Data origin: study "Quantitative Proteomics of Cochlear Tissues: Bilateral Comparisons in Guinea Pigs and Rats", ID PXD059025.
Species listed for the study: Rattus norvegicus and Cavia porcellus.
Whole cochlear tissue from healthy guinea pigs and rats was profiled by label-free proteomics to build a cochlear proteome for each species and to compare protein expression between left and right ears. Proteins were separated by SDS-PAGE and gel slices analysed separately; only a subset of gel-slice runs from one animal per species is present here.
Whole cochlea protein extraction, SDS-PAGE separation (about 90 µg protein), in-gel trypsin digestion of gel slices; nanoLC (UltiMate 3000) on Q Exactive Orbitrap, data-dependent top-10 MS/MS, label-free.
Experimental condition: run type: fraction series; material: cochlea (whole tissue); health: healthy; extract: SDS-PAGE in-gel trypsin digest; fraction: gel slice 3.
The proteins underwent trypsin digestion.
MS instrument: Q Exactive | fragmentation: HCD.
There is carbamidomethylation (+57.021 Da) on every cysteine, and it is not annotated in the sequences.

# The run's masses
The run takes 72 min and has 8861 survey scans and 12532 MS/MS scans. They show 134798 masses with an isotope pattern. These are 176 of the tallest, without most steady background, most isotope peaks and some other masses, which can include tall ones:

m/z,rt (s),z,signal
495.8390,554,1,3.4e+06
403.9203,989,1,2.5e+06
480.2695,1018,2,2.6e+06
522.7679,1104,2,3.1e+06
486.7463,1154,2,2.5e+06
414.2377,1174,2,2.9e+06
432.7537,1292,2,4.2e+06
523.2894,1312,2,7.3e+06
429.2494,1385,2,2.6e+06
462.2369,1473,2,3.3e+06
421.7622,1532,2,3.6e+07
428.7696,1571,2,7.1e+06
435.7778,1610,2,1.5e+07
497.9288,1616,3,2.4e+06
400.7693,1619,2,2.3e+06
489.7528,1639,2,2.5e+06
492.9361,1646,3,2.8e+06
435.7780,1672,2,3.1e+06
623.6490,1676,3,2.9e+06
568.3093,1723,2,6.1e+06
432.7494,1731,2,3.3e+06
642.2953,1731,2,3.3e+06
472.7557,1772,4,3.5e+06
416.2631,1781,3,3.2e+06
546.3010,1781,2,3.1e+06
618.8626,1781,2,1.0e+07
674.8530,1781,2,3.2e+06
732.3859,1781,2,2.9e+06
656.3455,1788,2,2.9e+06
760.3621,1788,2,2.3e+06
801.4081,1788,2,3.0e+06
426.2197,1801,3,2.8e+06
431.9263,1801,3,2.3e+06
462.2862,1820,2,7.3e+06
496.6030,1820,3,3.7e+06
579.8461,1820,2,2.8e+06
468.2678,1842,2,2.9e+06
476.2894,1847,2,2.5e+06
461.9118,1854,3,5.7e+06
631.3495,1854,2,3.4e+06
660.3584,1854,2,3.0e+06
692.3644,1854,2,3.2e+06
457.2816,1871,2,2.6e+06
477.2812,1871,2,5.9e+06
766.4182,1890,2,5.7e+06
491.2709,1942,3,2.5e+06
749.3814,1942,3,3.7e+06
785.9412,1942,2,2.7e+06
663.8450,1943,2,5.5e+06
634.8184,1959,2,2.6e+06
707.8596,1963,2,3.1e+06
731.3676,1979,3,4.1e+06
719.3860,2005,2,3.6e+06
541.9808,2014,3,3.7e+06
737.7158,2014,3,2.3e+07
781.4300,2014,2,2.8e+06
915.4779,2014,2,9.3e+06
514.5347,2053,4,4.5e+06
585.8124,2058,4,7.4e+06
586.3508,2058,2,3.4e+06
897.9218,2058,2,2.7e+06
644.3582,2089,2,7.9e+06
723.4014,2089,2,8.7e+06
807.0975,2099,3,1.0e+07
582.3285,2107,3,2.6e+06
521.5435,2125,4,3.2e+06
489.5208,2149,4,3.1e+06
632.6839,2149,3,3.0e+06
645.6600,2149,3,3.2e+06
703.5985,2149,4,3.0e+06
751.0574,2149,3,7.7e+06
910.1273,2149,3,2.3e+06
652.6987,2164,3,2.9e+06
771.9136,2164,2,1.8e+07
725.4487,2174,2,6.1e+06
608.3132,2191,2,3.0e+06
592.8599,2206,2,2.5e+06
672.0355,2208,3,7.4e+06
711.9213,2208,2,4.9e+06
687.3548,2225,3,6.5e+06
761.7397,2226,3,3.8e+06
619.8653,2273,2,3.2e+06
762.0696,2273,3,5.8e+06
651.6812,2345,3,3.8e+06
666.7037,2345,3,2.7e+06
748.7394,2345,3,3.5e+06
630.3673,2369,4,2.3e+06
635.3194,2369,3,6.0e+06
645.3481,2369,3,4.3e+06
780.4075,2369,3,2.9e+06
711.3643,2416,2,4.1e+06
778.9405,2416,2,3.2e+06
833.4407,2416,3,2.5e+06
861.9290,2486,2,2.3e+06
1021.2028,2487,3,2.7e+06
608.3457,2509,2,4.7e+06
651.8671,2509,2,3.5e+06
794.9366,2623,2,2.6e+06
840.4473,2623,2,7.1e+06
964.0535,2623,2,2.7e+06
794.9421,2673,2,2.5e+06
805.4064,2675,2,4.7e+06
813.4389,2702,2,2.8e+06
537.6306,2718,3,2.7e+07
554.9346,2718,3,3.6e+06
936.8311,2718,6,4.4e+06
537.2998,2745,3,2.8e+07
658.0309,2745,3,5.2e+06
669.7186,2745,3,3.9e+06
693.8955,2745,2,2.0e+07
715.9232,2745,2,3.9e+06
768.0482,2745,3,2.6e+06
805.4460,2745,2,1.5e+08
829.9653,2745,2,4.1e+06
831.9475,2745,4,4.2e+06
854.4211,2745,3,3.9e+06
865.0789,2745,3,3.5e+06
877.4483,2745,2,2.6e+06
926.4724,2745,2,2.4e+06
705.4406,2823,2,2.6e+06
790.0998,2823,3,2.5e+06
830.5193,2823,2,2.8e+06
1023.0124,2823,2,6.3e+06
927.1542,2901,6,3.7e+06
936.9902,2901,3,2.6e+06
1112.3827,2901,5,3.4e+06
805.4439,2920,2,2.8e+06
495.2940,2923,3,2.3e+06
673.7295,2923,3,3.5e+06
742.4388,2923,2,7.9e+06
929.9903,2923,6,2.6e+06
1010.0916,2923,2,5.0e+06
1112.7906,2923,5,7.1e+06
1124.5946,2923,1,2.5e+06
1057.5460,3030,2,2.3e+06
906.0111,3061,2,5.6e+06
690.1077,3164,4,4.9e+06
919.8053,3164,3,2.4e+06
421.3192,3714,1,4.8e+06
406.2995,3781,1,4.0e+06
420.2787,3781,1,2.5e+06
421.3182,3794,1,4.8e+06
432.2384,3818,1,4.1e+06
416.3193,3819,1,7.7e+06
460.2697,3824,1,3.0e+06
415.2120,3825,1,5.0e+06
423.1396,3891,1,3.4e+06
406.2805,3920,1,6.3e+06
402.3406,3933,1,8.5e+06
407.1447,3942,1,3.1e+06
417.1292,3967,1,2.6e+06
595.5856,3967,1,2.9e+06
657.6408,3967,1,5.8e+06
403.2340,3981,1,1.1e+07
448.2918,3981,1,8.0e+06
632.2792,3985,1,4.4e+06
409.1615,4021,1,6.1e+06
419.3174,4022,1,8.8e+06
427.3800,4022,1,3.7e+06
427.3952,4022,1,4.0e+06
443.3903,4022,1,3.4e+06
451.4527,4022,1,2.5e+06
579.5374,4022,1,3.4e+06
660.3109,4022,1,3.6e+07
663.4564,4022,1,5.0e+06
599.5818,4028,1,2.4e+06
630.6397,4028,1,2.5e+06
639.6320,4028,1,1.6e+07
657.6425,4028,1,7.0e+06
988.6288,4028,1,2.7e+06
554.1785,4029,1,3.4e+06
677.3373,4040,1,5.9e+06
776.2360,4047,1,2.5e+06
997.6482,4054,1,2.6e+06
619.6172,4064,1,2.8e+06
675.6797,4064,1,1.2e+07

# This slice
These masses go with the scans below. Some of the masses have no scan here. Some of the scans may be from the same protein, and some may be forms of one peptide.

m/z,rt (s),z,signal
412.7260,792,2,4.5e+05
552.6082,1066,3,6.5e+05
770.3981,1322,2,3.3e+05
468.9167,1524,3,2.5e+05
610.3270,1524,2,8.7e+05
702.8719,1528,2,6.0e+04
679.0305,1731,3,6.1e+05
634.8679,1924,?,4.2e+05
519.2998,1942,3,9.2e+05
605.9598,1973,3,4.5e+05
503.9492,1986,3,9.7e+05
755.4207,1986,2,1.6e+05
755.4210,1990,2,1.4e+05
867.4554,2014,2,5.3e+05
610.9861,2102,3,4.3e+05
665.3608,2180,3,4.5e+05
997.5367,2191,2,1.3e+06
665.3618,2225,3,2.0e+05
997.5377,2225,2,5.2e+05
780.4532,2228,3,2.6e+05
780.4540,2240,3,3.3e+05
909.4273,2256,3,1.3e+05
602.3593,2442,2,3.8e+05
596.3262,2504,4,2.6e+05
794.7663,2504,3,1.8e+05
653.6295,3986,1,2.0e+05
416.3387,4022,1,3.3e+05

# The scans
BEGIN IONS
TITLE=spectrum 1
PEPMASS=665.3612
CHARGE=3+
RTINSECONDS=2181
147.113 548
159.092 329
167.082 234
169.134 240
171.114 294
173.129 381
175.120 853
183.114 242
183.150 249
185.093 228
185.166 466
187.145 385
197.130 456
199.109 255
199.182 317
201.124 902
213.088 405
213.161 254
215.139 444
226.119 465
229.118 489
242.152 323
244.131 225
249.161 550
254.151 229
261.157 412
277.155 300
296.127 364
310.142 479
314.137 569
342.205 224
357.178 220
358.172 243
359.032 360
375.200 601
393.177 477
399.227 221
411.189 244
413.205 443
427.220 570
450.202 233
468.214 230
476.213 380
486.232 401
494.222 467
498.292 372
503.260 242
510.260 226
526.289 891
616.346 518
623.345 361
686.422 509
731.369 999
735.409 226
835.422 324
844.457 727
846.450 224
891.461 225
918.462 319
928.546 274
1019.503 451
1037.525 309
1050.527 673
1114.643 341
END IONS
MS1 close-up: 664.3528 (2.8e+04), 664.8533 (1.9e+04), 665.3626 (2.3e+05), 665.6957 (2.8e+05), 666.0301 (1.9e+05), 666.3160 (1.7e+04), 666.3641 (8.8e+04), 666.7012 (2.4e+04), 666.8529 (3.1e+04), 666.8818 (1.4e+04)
Annotated peaks:
  147.113 y1
  261.157 y2
  375.200 y3
  503.260 y4
  616.346 y5
  731.369 y6
  844.457 y7
  197.130 b2
  413.205 b4
  526.289 b5
  623.345 b6
  835.422 b8
  1037.525 b10
  244.131 y2-NH3
  358.172 y3-NH3
  486.232 y4-NH3
  918.462 b9-H2O
  1019.503 b10-H2O
  169.134 a2
  498.292 a5
  296.127 internal PTD-H2O
  310.142 internal PPD
  314.137 internal PTD
  342.205 internal LLD
  357.178 internal DLQ
  411.189 internal PPDT
  427.220 internal PTDL
Proposed peptide: VPTDLPPDTTLLDLQNNK
Confidence: 98%
Also possible: none found

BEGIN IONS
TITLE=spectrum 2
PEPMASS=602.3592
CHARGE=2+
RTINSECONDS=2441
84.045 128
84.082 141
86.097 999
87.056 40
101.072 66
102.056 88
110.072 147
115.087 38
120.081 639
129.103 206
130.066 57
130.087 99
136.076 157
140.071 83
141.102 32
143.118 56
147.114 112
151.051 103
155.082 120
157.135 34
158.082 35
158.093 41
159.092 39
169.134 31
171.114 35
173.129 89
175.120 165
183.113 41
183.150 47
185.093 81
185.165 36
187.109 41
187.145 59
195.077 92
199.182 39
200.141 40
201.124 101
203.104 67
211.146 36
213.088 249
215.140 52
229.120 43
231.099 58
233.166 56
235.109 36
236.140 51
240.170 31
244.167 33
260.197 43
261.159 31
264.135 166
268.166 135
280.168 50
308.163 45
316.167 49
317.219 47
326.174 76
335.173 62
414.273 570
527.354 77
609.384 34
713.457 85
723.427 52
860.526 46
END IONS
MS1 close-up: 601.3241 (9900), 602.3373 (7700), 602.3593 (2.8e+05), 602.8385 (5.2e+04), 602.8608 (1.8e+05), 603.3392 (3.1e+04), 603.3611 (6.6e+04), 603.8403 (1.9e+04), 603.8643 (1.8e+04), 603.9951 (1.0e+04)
Annotated peaks:
  147.114 y1
  260.197 y2
  317.219 y3
  414.273 y4
  527.354 y5
  713.457 y7
  860.526 y8
  231.099 b2
  129.103 y1-H2O
  130.087 y1-NH3
  213.088 b2-H2O
  326.174 b3-H2O
  102.056 a1
  203.104 a2
  143.118 internal GL-CO
  155.082 internal PG
  171.114 internal GL
  183.150 internal LP-CO
  187.109 internal SV
  187.145 internal TL-CO
  211.146 internal LP
  215.140 internal TL
  233.166 internal LF-CO
  235.109 internal FS
  261.159 internal LF
  268.166 internal LPG
  84.045 immonium E-H2O
  84.082 immonium K-NH3
  86.097 immonium L/I
  120.081 immonium F
Proposed peptide: ETLFSVLPGLK
Confidence: 99%
Also possible: none found

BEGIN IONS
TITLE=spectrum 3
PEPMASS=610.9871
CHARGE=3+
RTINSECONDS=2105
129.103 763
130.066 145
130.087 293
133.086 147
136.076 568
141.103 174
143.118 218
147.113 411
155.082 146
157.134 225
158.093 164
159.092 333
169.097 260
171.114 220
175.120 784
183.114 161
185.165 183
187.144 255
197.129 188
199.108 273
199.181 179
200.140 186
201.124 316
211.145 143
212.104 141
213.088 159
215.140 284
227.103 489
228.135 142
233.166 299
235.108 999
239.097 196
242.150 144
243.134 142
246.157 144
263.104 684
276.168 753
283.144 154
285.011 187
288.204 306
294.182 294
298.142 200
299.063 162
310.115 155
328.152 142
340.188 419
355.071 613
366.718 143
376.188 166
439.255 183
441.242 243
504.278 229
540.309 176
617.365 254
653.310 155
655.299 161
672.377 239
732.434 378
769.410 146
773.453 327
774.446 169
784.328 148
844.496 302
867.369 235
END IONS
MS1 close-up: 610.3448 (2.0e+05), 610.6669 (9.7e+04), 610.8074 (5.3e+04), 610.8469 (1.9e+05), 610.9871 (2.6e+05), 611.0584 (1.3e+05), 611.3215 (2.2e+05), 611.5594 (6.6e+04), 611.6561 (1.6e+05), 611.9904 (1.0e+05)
Annotated peaks:
  147.113 y1
  294.182 y2
  197.129 y3++
  732.434 y6
  366.718 y6++
  655.299 b5
  328.152 b5++
  784.328 b6
  129.103 y1-H2O
  130.087 y1-NH3
  617.365 y5-H2O
  769.410 y13-H2O++
  212.104 b2-CH4SO
  867.369 b7-H2O
Proposed peptide: M(ox)QHLEETLTPELVFK
Confidence: 90%
Also possible: none found

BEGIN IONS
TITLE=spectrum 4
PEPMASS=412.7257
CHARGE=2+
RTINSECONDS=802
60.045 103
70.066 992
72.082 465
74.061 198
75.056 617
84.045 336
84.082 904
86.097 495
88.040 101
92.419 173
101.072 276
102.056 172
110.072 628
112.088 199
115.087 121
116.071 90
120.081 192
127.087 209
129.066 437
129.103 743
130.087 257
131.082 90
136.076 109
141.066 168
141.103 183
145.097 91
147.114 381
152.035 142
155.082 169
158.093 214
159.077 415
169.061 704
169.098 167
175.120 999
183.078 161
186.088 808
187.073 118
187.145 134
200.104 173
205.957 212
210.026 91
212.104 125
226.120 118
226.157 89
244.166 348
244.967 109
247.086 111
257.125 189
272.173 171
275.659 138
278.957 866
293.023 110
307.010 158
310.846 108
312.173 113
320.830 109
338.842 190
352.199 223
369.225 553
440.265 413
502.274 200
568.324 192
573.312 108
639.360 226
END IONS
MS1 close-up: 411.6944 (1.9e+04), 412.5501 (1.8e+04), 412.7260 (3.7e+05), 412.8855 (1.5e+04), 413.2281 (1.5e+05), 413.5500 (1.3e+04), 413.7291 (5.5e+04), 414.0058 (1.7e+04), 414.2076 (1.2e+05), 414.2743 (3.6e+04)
Annotated peaks:
  175.120 y1
  272.173 y2
  369.225 y3
  440.265 y4
  568.324 y5
  639.360 y6
  186.088 b2
  257.125 b3
  352.199 y3-NH3
  169.061 b2-NH3
  158.093 a2
  70.066 immonium P
  84.045 immonium Q-NH3
  101.072 immonium Q
  112.088 immonium R-NH3
Proposed peptide: GQAQAPPR
Confidence: 99%
Also possible: none found

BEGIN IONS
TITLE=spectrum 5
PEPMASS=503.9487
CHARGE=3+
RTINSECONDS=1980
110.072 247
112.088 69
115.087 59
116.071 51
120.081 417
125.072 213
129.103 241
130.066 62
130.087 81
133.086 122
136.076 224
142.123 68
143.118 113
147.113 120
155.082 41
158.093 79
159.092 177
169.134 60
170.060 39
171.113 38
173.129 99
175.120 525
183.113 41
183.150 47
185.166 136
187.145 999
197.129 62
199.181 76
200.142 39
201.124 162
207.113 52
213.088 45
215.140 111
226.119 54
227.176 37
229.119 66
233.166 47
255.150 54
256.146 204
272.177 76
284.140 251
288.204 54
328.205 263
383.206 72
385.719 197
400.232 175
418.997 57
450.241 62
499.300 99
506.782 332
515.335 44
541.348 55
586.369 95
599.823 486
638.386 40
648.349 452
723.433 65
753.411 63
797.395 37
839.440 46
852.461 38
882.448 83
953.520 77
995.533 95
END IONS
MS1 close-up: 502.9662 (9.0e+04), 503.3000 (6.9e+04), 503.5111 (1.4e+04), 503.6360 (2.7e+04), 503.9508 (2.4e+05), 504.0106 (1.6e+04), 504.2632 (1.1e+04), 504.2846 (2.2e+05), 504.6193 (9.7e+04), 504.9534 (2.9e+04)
Annotated peaks:
  175.120 y1
  400.232 y3
  499.300 y4
  328.205 y5++
  385.719 y6++
  450.241 y7++
  506.782 y8++
  599.823 y9++
  648.349 y10++
  215.140 b2
  158.093 y1-NH3
  383.206 y3-NH3
  753.411 y6-NH3
  882.448 y7-NH3
  995.533 y8-NH3
  197.129 b2-H2O
  187.145 a2
  226.119 internal PQ
  256.146 internal PW-CO
  284.140 internal PW
  797.395 internal PWLEDR
  112.088 immonium R-NH3
  159.092 immonium W
Proposed peptide: TIPWLEDRVPQR
Confidence: 99%
Also possible: none found

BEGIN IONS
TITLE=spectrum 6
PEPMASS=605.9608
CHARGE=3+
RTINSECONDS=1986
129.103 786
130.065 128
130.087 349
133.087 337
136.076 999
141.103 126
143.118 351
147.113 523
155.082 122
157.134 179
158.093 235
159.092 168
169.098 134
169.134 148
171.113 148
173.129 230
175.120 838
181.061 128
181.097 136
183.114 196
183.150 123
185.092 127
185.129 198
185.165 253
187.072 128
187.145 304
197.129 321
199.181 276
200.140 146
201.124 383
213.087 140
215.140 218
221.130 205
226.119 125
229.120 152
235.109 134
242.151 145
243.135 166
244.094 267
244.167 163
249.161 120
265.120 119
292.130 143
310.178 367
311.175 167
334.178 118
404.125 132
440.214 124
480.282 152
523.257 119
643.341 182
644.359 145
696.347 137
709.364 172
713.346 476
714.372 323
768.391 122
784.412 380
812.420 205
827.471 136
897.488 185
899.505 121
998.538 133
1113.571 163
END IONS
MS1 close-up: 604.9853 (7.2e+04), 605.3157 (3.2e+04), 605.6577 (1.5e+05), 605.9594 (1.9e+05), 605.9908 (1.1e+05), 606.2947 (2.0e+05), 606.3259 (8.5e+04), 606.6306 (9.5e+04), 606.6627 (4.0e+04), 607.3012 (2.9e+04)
Annotated peaks:
  175.120 y1
  784.412 y7
  897.488 y8
  998.538 y9
  1113.571 y10
  158.093 y1-NH3
  159.092 immonium W
Proposed peptide: ICDQWDTLGNLTHSR
Confidence: 90%
Also possible: none found

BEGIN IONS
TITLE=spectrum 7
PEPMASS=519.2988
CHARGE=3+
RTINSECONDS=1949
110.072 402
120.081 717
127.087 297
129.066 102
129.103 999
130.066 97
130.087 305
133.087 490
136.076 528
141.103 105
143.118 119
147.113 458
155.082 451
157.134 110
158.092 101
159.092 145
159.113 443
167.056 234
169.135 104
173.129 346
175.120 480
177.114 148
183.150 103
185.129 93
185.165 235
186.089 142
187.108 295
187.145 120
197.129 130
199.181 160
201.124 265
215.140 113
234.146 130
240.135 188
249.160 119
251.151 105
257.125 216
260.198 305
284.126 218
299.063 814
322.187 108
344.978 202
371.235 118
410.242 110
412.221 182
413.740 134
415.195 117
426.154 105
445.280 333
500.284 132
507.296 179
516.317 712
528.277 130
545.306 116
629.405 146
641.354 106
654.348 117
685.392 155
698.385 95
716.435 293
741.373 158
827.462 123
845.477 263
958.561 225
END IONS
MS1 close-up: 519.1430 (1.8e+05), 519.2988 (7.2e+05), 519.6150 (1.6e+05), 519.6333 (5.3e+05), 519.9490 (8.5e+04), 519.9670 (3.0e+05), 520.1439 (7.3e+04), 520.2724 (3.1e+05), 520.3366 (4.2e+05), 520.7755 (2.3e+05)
Annotated peaks: nothing assigned
Proposed peptide: unidentified

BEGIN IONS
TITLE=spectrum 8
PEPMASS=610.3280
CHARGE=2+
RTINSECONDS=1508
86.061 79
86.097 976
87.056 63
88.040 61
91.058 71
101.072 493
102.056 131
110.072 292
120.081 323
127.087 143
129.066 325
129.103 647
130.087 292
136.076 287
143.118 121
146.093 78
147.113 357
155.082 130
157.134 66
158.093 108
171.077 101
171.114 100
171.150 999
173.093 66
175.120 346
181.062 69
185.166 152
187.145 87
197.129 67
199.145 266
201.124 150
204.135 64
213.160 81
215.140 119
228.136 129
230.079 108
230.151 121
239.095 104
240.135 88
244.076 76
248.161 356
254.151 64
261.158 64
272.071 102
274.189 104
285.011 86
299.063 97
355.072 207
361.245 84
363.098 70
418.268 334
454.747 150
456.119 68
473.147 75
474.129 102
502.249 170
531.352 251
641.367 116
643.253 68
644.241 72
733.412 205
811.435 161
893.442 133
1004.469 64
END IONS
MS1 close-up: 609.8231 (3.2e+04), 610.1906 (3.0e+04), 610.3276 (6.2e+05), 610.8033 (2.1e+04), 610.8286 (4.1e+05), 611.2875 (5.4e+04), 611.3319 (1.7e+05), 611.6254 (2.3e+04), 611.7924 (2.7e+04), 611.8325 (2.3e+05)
Annotated peaks:
  147.113 y1
  248.161 y2
  361.245 y3
  418.268 y4
  531.352 y5
  733.412 y7
  893.442 y8
  199.145 b2
  129.103 y1-H2O
  130.087 y1-NH3
  230.151 y2-H2O
  1004.469 y9-NH3
  502.249 y9-H2O++
  171.150 a2
  363.098 internal CSD
  86.097 immonium L/I
  88.040 immonium D
  101.072 immonium Q
Proposed peptide: VVQCSDLGLTK
Confidence: 99%
Also possible: none found

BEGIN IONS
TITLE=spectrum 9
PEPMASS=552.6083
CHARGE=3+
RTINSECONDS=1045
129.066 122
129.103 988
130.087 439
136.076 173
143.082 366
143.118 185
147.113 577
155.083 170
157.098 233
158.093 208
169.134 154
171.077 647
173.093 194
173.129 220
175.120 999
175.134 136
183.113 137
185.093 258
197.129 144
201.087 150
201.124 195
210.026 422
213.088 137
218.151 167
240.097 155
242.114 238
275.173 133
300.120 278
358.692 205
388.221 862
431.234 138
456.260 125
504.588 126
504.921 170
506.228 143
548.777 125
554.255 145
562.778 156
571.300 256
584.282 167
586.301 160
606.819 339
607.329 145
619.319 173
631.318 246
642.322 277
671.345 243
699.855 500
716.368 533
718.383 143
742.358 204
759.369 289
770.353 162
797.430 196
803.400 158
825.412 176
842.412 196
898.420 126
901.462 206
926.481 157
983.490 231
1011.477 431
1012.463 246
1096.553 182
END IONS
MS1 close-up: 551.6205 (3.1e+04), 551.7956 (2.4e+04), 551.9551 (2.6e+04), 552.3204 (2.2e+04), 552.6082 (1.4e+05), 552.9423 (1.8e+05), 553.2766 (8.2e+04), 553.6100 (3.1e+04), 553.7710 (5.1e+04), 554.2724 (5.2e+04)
Annotated peaks: nothing assigned
Proposed peptide: not identified

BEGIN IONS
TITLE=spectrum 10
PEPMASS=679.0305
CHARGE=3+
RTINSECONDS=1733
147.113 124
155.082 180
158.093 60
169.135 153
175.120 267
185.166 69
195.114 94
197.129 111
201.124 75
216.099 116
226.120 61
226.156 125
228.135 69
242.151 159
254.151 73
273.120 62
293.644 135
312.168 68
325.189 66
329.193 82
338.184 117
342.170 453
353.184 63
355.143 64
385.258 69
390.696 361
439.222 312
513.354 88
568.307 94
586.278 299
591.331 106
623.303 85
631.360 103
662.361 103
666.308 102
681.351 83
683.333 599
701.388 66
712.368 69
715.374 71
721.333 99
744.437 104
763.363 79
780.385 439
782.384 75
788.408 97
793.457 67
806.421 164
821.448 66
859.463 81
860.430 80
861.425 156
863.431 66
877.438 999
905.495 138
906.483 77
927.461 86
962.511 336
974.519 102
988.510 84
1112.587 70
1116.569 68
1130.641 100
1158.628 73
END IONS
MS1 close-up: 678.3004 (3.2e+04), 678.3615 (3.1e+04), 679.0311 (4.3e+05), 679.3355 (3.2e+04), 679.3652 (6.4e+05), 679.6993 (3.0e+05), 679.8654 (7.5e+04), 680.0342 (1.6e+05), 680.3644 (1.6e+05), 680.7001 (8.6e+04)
Annotated peaks:
  175.120 y1
  329.193 y3
  586.278 y5
  293.644 y5++
  683.333 y6
  342.170 y6++
  780.385 y7
  390.696 y7++
  877.438 y8
  439.222 y8++
  201.124 b2
  338.184 b3
  591.331 b6
  662.361 b7
  806.421 b9
  905.495 b10
  962.511 b11
  1158.628 b13
  158.093 y1-NH3
  312.168 y3-NH3
  666.308 y6-NH3
  763.363 y7-NH3
  788.408 b9-H2O
  1130.641 a13
  155.082 internal PG
  169.135 internal PV-CO
  195.114 internal PP
  197.129 internal PV
  216.099 internal ASG
  228.135 internal GVA
  254.151 internal PGV
  325.189 internal PGVA
  355.143 internal PPC
Proposed peptide: VTHPGVASGVGPVPPPPCPGR
Confidence: 99%
Also possible: none found

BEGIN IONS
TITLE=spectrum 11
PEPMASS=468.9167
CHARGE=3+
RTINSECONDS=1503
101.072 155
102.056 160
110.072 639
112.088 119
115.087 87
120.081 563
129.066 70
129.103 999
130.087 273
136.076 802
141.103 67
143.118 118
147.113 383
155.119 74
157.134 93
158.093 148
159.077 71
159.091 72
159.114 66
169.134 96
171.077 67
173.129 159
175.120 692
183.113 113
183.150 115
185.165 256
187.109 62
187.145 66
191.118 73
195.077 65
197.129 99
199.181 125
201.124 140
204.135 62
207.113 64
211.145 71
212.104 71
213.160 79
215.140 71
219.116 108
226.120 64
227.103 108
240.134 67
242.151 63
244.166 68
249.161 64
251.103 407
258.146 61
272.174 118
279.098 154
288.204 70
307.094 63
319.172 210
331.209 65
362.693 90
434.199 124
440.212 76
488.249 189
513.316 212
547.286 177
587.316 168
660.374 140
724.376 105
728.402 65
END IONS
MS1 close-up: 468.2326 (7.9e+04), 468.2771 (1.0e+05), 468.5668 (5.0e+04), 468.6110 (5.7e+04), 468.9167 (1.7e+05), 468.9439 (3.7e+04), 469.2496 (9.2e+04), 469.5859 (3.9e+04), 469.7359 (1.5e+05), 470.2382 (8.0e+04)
Annotated peaks:
  175.120 y1
  488.249 y4
  587.316 y5
  724.376 y6
  362.693 y6++
  212.104 b2
  158.093 y1-NH3
  195.077 b2-NH3
  101.072 immonium Q
  102.056 immonium E
  110.072 immonium H
  112.088 immonium R-NH3
Proposed peptide: NPELQVHVSPER
Confidence: 90%
Also possible: none found

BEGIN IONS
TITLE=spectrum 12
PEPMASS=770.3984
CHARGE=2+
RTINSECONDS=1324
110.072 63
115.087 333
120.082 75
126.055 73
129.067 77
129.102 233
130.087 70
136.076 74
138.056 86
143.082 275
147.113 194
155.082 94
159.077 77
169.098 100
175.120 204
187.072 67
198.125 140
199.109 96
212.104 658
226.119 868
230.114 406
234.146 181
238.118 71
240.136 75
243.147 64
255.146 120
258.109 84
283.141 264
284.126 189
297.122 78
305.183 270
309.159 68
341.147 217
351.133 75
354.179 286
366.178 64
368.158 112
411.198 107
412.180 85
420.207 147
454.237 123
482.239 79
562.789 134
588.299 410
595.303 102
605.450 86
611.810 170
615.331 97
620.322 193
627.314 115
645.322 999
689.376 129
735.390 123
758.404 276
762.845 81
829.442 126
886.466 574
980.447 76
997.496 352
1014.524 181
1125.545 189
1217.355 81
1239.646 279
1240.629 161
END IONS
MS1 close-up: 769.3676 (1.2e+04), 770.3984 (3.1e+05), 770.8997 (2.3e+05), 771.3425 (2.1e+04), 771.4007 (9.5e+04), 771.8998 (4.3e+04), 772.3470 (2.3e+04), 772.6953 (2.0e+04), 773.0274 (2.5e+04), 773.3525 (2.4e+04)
Annotated peaks:
  147.113 y1
  234.146 y2
  305.183 y3
  420.207 y4
  588.299 y6
  645.322 y7
  758.404 y8
  829.442 y9
  886.466 y10
  1014.524 y11
  1239.646 y13
  620.322 y13++
  143.082 b2
  230.114 b3
  129.102 y1-H2O
  130.087 y1-NH3
  627.314 y7-H2O
  997.496 y11-NH3
  562.789 y12-H2O++
  611.810 y13-NH3++
  212.104 b3-H2O
  283.141 b4-H2O
  115.087 a2
  129.067 internal GA
  155.082 internal GP
  159.077 internal AS
  169.098 internal AP
  187.072 internal AD
  198.125 internal PQ-CO
  226.119 internal PQ
  258.109 internal ADA
  284.126 internal PAD
  341.147 internal GPAD
  354.179 internal PQQ
  411.198 internal PQQG
  482.239 internal PQQGA
Proposed peptide: AASAPQQGALGPADASK
Confidence: 99%
Also possible: none found

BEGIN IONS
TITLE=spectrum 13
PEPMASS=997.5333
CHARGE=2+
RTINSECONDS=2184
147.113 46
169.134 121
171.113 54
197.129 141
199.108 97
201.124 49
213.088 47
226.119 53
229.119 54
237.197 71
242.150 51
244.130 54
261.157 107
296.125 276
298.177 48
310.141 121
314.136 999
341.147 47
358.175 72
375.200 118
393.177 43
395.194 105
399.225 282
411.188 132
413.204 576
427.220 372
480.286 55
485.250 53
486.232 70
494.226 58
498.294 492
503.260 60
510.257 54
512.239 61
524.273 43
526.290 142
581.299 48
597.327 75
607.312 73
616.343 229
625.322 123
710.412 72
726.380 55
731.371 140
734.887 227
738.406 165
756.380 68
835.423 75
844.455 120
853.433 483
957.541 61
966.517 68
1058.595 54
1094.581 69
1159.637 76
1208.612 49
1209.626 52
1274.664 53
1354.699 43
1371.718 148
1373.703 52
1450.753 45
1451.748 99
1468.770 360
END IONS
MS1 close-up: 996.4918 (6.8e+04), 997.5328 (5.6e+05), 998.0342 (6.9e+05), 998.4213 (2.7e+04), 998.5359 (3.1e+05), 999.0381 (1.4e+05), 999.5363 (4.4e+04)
Same neutral mass as scan 1, at another charge and at about the same time. Shared peaks include that scan's b8, y1, y2, y3, y4, y5, y6 and y7.
Annotated peaks:
  147.113 y1
  261.157 y2
  375.200 y3
  503.260 y4
  616.343 y5
  731.371 y6
  844.455 y7
  957.541 y8
  1058.595 y9
  1159.637 y10
  1274.664 y11
  1371.718 y12
  1468.770 y13
  734.887 y13++
  197.129 b2
  298.177 b3
  413.204 b4
  526.290 b5
  835.423 b8
  244.130 y2-NH3
  358.175 y3-NH3
  485.250 y4-H2O
  486.232 y4-NH3
  1354.699 y12-NH3
  1450.753 y13-H2O
  1451.748 y13-NH3
  726.380 y13-NH3++
  395.194 b4-H2O
  169.134 a2
  498.294 a5
  171.113 internal PT-CO
  199.108 internal PT
  201.124 internal DL-CO
  213.088 internal PD
  229.119 internal DL
  242.150 internal LQ
  296.125 internal PTD-H2O
  310.141 internal PPD
  314.136 internal PTD
  411.188 internal PPDT
  427.220 internal PTDL
  512.239 internal PPDTT
  524.273 internal PTDLP
  625.322 internal PPDTTL
Proposed peptide: VPTDLPPDTTLLDLQNNK
Confidence: 99%
Also possible: none found

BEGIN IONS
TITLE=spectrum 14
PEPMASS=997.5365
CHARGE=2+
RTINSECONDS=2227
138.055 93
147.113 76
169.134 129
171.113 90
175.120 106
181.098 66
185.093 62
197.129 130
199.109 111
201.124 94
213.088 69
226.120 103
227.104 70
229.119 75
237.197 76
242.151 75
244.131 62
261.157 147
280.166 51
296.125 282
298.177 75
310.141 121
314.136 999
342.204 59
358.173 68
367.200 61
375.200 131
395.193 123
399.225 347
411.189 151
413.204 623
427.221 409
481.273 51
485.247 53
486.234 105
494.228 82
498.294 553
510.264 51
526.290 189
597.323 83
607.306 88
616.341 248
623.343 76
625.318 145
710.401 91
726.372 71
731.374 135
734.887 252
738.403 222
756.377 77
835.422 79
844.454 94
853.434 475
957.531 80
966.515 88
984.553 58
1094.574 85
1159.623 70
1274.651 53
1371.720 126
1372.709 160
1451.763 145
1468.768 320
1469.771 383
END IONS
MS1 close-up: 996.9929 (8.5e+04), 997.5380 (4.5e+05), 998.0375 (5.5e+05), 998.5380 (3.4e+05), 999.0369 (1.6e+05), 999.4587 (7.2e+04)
Same neutral mass as scan 1, in a different charge state. The peaks in common include scan 1's b6, b8, y1, y2, y3, y5, y6 and y7.
Annotated peaks:
  147.113 y1
  261.157 y2
  375.200 y3
  616.341 y5
  731.374 y6
  844.454 y7
  957.531 y8
  1159.623 y10
  1274.651 y11
  1371.720 y12
  1468.768 y13
  734.887 y13++
  197.129 b2
  298.177 b3
  413.204 b4
  526.290 b5
  623.343 b6
  835.422 b8
  244.131 y2-NH3
  358.173 y3-NH3
  485.247 y4-H2O
  486.234 y4-NH3
  726.372 y13-NH3++
  280.166 b3-H2O
  395.193 b4-H2O
  169.134 a2
  498.294 a5
  296.125 internal PTD-H2O
  310.141 internal PPD
  314.136 internal PTD
  342.204 internal LLD
  411.189 internal PPDT
  427.221 internal PTDL
  625.318 internal PPDTTL
  1469.771 y13 iso1
Proposed peptide: VPTDLPPDTTLLDLQNNK
Confidence: 99%
Also possible: none found

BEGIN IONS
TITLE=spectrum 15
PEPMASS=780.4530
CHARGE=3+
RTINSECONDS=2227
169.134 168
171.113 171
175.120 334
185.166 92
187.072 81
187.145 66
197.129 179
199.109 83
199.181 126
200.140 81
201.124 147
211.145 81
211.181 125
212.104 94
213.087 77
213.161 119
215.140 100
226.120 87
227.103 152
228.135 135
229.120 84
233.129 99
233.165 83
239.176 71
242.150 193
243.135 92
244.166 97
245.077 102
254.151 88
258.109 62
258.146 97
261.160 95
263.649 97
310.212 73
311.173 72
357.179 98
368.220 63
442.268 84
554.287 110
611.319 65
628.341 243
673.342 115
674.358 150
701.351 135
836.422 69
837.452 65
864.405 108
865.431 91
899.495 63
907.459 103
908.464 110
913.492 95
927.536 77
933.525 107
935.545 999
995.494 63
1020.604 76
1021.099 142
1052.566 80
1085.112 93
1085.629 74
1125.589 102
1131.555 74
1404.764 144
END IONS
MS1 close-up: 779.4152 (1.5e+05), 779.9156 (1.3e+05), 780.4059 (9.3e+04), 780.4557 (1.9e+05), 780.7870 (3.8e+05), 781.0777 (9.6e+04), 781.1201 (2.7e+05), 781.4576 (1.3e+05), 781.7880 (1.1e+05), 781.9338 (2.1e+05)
Annotated peaks:
  175.120 y1
  628.341 y6
  1404.764 y13
  935.545 y17++
  1020.604 y19++
  1085.112 y20++
  171.113 b2
  357.179 b4
  611.319 y6-NH3
  228.135 internal VAG
  258.109 internal AGE
  310.212 internal LPV
  311.173 internal NPV
  1021.099 y19++ iso1
Proposed peptide: GLEGLPVLRPQQNPVLPVAGER
Confidence: 90%
Also possible: none found

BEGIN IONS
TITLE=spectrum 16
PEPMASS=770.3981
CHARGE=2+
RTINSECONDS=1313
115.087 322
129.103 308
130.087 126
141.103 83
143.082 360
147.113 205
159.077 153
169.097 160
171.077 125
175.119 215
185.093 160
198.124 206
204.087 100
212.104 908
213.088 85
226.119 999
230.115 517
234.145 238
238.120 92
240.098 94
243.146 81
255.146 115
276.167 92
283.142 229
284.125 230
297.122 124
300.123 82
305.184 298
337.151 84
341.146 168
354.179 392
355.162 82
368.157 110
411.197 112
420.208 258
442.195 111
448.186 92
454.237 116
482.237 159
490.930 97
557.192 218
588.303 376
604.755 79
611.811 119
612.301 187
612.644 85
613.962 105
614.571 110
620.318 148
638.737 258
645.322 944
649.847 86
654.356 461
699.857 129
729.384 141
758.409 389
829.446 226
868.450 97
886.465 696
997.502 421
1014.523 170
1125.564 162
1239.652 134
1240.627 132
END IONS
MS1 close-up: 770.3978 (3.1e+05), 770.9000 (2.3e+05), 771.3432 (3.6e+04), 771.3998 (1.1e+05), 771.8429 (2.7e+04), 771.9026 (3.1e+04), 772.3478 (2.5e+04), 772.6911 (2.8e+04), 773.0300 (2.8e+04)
The same precursor as scan 12 and at about the same time. The peaks in common include scan 12's y6, y7, y8, y9, y10, y11, y13 and y13++.
Annotated peaks:
  147.113 y1
  234.145 y2
  305.184 y3
  420.208 y4
  588.303 y6
  645.322 y7
  758.409 y8
  829.446 y9
  886.465 y10
  1014.523 y11
  1239.652 y13
  620.318 y13++
  143.082 b2
  230.115 b3
  129.103 y1-H2O
  130.087 y1-NH3
  868.450 y10-H2O
  997.502 y11-NH3
  1125.564 y12-NH3
  611.811 y13-NH3++
  212.104 b3-H2O
  283.142 b4-H2O
  115.087 a2
  141.103 internal AP-CO
  159.077 internal AS
  169.097 internal AP
  198.124 internal PQ-CO
  226.119 internal PQ
  284.125 internal PAD
  341.146 internal GPAD
  354.179 internal PQQ
  355.162 internal PADA
  411.197 internal PQQG
  442.195 internal PADAS
  482.237 internal PQQGA
Proposed peptide: AASAPQQGALGPADASK
Confidence: 99%
Also possible: none found

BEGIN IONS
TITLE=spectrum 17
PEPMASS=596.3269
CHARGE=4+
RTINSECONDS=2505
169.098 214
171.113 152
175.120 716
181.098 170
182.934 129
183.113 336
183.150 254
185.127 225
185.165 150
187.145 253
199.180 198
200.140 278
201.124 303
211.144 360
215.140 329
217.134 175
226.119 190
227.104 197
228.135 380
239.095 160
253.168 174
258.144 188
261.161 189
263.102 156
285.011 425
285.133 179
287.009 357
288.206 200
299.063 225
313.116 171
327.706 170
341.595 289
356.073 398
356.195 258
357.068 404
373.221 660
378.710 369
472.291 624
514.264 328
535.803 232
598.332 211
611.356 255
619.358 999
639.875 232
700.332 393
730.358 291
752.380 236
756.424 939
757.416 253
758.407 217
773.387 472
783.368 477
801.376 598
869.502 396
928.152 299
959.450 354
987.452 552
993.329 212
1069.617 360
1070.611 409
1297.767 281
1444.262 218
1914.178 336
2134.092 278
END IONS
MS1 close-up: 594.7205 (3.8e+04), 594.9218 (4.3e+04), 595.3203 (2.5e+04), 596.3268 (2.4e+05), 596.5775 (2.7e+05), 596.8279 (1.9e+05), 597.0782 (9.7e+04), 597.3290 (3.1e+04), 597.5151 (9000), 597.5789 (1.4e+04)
Annotated peaks:
  175.120 y1
  373.221 y3
  472.291 y4
  619.358 y5
  756.424 y6
  378.710 y6++
  869.502 y7
  1069.617 y9
  514.264 b4
  700.332 b6
  801.376 b7
  987.452 b8
  356.195 y3-NH3
  228.135 y4-NH3++
  639.875 y11-H2O++
  253.168 b2-NH3
  783.368 b7-H2O
  183.113 internal SL-H2O
  201.124 internal SL
Proposed peptide: LREDEGTWVQVSLLHFVPTR
Confidence: 99%
Also possible: none found

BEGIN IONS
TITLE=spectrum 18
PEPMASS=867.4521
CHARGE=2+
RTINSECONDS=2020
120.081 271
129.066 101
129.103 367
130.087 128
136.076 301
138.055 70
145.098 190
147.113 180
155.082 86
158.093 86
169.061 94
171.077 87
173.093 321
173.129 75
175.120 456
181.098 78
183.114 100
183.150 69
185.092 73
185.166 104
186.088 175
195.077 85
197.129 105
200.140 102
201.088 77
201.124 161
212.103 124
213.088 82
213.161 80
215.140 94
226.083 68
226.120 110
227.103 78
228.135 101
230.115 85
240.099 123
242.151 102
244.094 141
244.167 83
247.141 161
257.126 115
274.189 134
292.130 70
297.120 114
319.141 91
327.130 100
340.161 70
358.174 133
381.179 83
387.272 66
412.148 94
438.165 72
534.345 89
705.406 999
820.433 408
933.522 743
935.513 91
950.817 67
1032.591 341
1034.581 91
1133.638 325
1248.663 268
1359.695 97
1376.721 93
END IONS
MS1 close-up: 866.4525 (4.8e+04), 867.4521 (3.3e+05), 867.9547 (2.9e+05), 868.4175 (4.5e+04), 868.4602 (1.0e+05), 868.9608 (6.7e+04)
Annotated peaks:
  175.120 y1
  274.189 y2
  387.272 y3
  534.345 y4
  705.406 y6
  820.433 y7
  933.522 y8
  1032.591 y9
  1133.638 y10
  1248.663 y11
  1376.721 y12
  173.093 b2
  230.115 b3
  358.174 b4
  158.093 y1-NH3
  1359.695 y12-NH3
  155.082 b2-H2O
  212.103 b3-H2O
  340.161 b4-H2O
  145.098 a2
  129.066 internal AG
  173.129 internal TV-CO
  183.114 internal TV-H2O
  185.166 internal VL-CO
  186.088 internal GQ
  201.124 internal TV
  213.161 internal VL
  244.094 internal QD
  257.126 internal QQ
  319.141 internal GNF
  120.081 immonium F
Proposed peptide: TAGQQDTVLDGNFIVR
Confidence: 99%
Also possible: none found

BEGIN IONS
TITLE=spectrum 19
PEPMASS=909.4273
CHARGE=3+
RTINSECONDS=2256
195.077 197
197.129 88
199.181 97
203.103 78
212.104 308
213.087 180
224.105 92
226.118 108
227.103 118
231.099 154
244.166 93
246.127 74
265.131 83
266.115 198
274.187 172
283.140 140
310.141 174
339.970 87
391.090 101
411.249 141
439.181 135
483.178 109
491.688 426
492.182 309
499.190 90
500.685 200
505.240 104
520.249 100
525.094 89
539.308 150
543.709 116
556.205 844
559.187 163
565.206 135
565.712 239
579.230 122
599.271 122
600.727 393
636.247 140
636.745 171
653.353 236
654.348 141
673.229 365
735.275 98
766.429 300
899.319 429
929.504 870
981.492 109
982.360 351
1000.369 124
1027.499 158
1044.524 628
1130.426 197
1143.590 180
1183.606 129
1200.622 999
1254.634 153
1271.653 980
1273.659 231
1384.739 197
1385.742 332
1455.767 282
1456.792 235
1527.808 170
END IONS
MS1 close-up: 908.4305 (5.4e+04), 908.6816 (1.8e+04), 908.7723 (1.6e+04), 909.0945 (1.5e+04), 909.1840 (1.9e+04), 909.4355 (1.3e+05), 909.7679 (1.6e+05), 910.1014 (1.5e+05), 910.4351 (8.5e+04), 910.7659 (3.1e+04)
Annotated peaks:
  274.187 y2
  411.249 y3
  539.308 y4
  653.353 y5
  766.429 y6
  929.504 y7
  1044.524 y8
  1143.590 y9
  1200.622 y10
  1271.653 y11
  1384.739 y12
  1455.767 y13
  1027.499 y19++
  212.104 b2
  283.140 b3
  673.229 b6
  899.319 b8
  1000.369 b9
  1183.606 y10-NH3
  1254.634 y11-NH3
  195.077 b2-NH3
  265.131 b3-H2O
  266.115 b3-NH3
  982.360 b9-H2O
  203.103 internal ET-CO
  213.087 internal DP
  227.103 internal PE
  231.099 internal ET
  391.090 internal CDD
  559.187 internal PACDD
  599.271 internal PETEAA
  1385.742 y12 iso1
Proposed peptide: NPACDDPETEAAALAGVDYLNQHVR
Confidence: 98%
Also possible: none found

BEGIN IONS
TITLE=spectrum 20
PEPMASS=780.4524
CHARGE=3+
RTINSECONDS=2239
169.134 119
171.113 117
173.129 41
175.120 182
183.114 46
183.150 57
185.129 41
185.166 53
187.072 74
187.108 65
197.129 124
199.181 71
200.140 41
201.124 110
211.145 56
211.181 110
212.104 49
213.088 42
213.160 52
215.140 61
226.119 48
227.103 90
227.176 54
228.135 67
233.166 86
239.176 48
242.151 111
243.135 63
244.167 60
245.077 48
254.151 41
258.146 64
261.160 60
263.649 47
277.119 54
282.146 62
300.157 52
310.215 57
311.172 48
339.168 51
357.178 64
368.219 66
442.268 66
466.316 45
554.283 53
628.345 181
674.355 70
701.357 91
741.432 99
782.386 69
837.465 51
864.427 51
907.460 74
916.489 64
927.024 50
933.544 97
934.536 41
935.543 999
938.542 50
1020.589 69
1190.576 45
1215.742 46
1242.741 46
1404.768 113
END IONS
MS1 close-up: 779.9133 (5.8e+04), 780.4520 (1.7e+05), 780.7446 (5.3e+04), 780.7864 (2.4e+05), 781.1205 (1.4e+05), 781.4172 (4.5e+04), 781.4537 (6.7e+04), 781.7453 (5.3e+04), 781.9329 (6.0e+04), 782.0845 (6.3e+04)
Same precursor as scan 15 and at about the same time. Recurring here: that scan's b2, b4, y1, y6, y13, y17++ and y19++.
Annotated peaks:
  175.120 y1
  628.345 y6
  741.432 y7
  1404.768 y13
  935.543 y17++
  1020.589 y19++
  171.113 b2
  300.157 b3
  357.178 b4
  927.024 y17-NH3++
  282.146 b3-H2O
  339.168 b4-H2O
  228.135 internal VAG
  310.215 internal LPV
  311.172 internal NPV
  466.316 internal PVLR
Proposed peptide: GLEGLPVLRPQQNPVLPVAGER
Confidence: 90%
Also possible: none found

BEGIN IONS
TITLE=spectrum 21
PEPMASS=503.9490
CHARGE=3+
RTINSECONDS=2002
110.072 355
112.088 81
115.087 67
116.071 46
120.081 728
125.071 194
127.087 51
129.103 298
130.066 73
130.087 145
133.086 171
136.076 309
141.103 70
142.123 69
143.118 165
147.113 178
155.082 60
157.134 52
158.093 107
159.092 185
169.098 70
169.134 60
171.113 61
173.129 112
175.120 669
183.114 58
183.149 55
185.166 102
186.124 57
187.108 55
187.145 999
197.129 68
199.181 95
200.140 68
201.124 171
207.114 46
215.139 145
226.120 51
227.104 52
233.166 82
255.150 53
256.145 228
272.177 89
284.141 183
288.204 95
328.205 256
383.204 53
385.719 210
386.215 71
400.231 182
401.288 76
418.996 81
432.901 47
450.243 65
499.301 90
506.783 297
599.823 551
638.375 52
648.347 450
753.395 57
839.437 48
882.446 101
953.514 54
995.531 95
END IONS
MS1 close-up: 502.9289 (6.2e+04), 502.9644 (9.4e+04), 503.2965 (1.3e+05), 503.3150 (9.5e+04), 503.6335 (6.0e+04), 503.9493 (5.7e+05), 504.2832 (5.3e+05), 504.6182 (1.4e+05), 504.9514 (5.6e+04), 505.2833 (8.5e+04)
The same precursor as scan 5 and at about the same time. The peaks in common include that scan's y3, y4, y5++, y6++, y7++, y8++, y9++ and y10++.
Annotated peaks:
  175.120 y1
  400.231 y3
  499.301 y4
  328.205 y5++
  385.719 y6++
  450.243 y7++
  506.783 y8++
  599.823 y9++
  648.347 y10++
  215.139 b2
  158.093 y1-NH3
  383.204 y3-NH3
  638.375 y5-NH3
  882.446 y7-NH3
  995.531 y8-NH3
  197.129 b2-H2O
  187.145 a2
  226.120 internal PQ
  256.145 internal PW-CO
  284.141 internal PW
  112.088 immonium R-NH3
  159.092 immonium W
Proposed peptide: TIPWLEDRVPQR
Confidence: 99%
Also possible: none found

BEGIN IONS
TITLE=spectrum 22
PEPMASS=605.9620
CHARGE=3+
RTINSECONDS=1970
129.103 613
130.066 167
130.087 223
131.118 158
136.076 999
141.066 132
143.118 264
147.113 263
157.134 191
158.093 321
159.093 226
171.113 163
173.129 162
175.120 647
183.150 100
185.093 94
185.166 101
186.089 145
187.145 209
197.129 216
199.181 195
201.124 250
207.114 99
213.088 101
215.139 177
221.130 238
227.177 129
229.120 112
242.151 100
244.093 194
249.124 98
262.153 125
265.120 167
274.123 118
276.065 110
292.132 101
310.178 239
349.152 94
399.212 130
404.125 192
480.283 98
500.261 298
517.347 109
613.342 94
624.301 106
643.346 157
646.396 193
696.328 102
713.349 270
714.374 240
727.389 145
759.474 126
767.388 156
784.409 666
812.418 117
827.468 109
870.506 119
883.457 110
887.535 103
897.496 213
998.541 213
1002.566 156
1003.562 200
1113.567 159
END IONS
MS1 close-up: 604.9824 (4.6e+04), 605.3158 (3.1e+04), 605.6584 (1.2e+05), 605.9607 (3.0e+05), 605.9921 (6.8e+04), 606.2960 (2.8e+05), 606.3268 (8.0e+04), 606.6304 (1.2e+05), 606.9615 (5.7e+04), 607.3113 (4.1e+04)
Same precursor as scan 6 and at about the same time. The peaks in common include that scan's y1, y7, y8, y9 and y10.
Annotated peaks:
  175.120 y1
  262.153 y2
  399.212 y3
  500.261 y4
  613.342 y5
  727.389 y6
  784.409 y7
  897.496 y8
  998.541 y9
  1113.567 y10
  274.123 b2
  158.093 y1-NH3
  767.388 y7-NH3
  404.125 internal CDQ
  159.093 immonium W
Proposed peptide: ICDQWDTLGNLTHSR
Confidence: 99%
Also possible: none found

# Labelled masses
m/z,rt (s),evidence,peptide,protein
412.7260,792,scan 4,GQAQAPPR,Mag
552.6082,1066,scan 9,unknown,-
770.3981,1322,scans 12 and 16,AASAPQQGALGPADASK,FLNA
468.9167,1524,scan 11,NPELQVHVSPER,ITIH4
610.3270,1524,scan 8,VVQCSDLGLTK,Dcn
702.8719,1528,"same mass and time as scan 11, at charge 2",NPELQVHVSPER,ITIH4
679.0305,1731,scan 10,VTHPGVASGVGPVPPPPCPGR,AHSG
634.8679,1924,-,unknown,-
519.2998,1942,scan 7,unknown,-
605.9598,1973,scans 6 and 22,ICDQWDTLGNLTHSR,ACTN4
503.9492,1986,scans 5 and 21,TIPWLEDRVPQR,ACTN4
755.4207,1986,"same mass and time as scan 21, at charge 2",TIPWLEDRVPQR,ACTN4
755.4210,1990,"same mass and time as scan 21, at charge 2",TIPWLEDRVPQR,ACTN4
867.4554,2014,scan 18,TAGQQDTVLDGNFIVR,ITIH4
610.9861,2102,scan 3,M(ox)QHLEETLTPELVFK,SERPINA3K
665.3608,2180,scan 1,VPTDLPPDTTLLDLQNNK,Dcn
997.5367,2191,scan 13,VPTDLPPDTTLLDLQNNK,Dcn
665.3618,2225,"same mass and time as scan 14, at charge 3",VPTDLPPDTTLLDLQNNK,Dcn
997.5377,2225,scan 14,VPTDLPPDTTLLDLQNNK,Dcn
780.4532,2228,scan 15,GLEGLPVLRPQQNPVLPVAGER,MARS1
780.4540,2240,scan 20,GLEGLPVLRPQQNPVLPVAGER,MARS1
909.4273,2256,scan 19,NPACDDPETEAAALAGVDYLNQHVR,AHSG
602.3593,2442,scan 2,ETLFSVLPGLK,ITIH4
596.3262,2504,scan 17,LREDEGTWVQVSLLHFVPTR,Mag
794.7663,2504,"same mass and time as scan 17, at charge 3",LREDEGTWVQVSLLHFVPTR,Mag
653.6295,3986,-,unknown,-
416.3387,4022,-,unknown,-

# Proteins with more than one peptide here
- Scans 1, 8, 13 and 14: 2 peptides of Decorin (Dcn, B5APS7). These scans cover residues 66-94 of its 361 residues.
- Scans 2, 11 and 18: 3 peptides of Inter-alpha-trypsin inhibitor heavy chain 4 (ITIH4, H0UTK9). These scans cover residues 217-232, 761-772 and 788-798 of its 899 residues.
- Scans 4 and 17: 2 peptides of Myelin-associated glycoprotein (Mag, P07722, Rattus norvegicus). These scans cover residues 189-208 and 478-485 of its 626 residues.
- Scans 5, 6, 21 and 22: 2 peptides of Actinin alpha 4 (ACTN4, A0A286XH11). These scans cover residues 312-323 and 498-512 of its 911 residues.
- Scans 10 and 19: 2 peptides of Alpha-2-HS-glycoprotein (AHSG, O70159). These scans cover residues 29-53 and 332-352 of its 358 residues.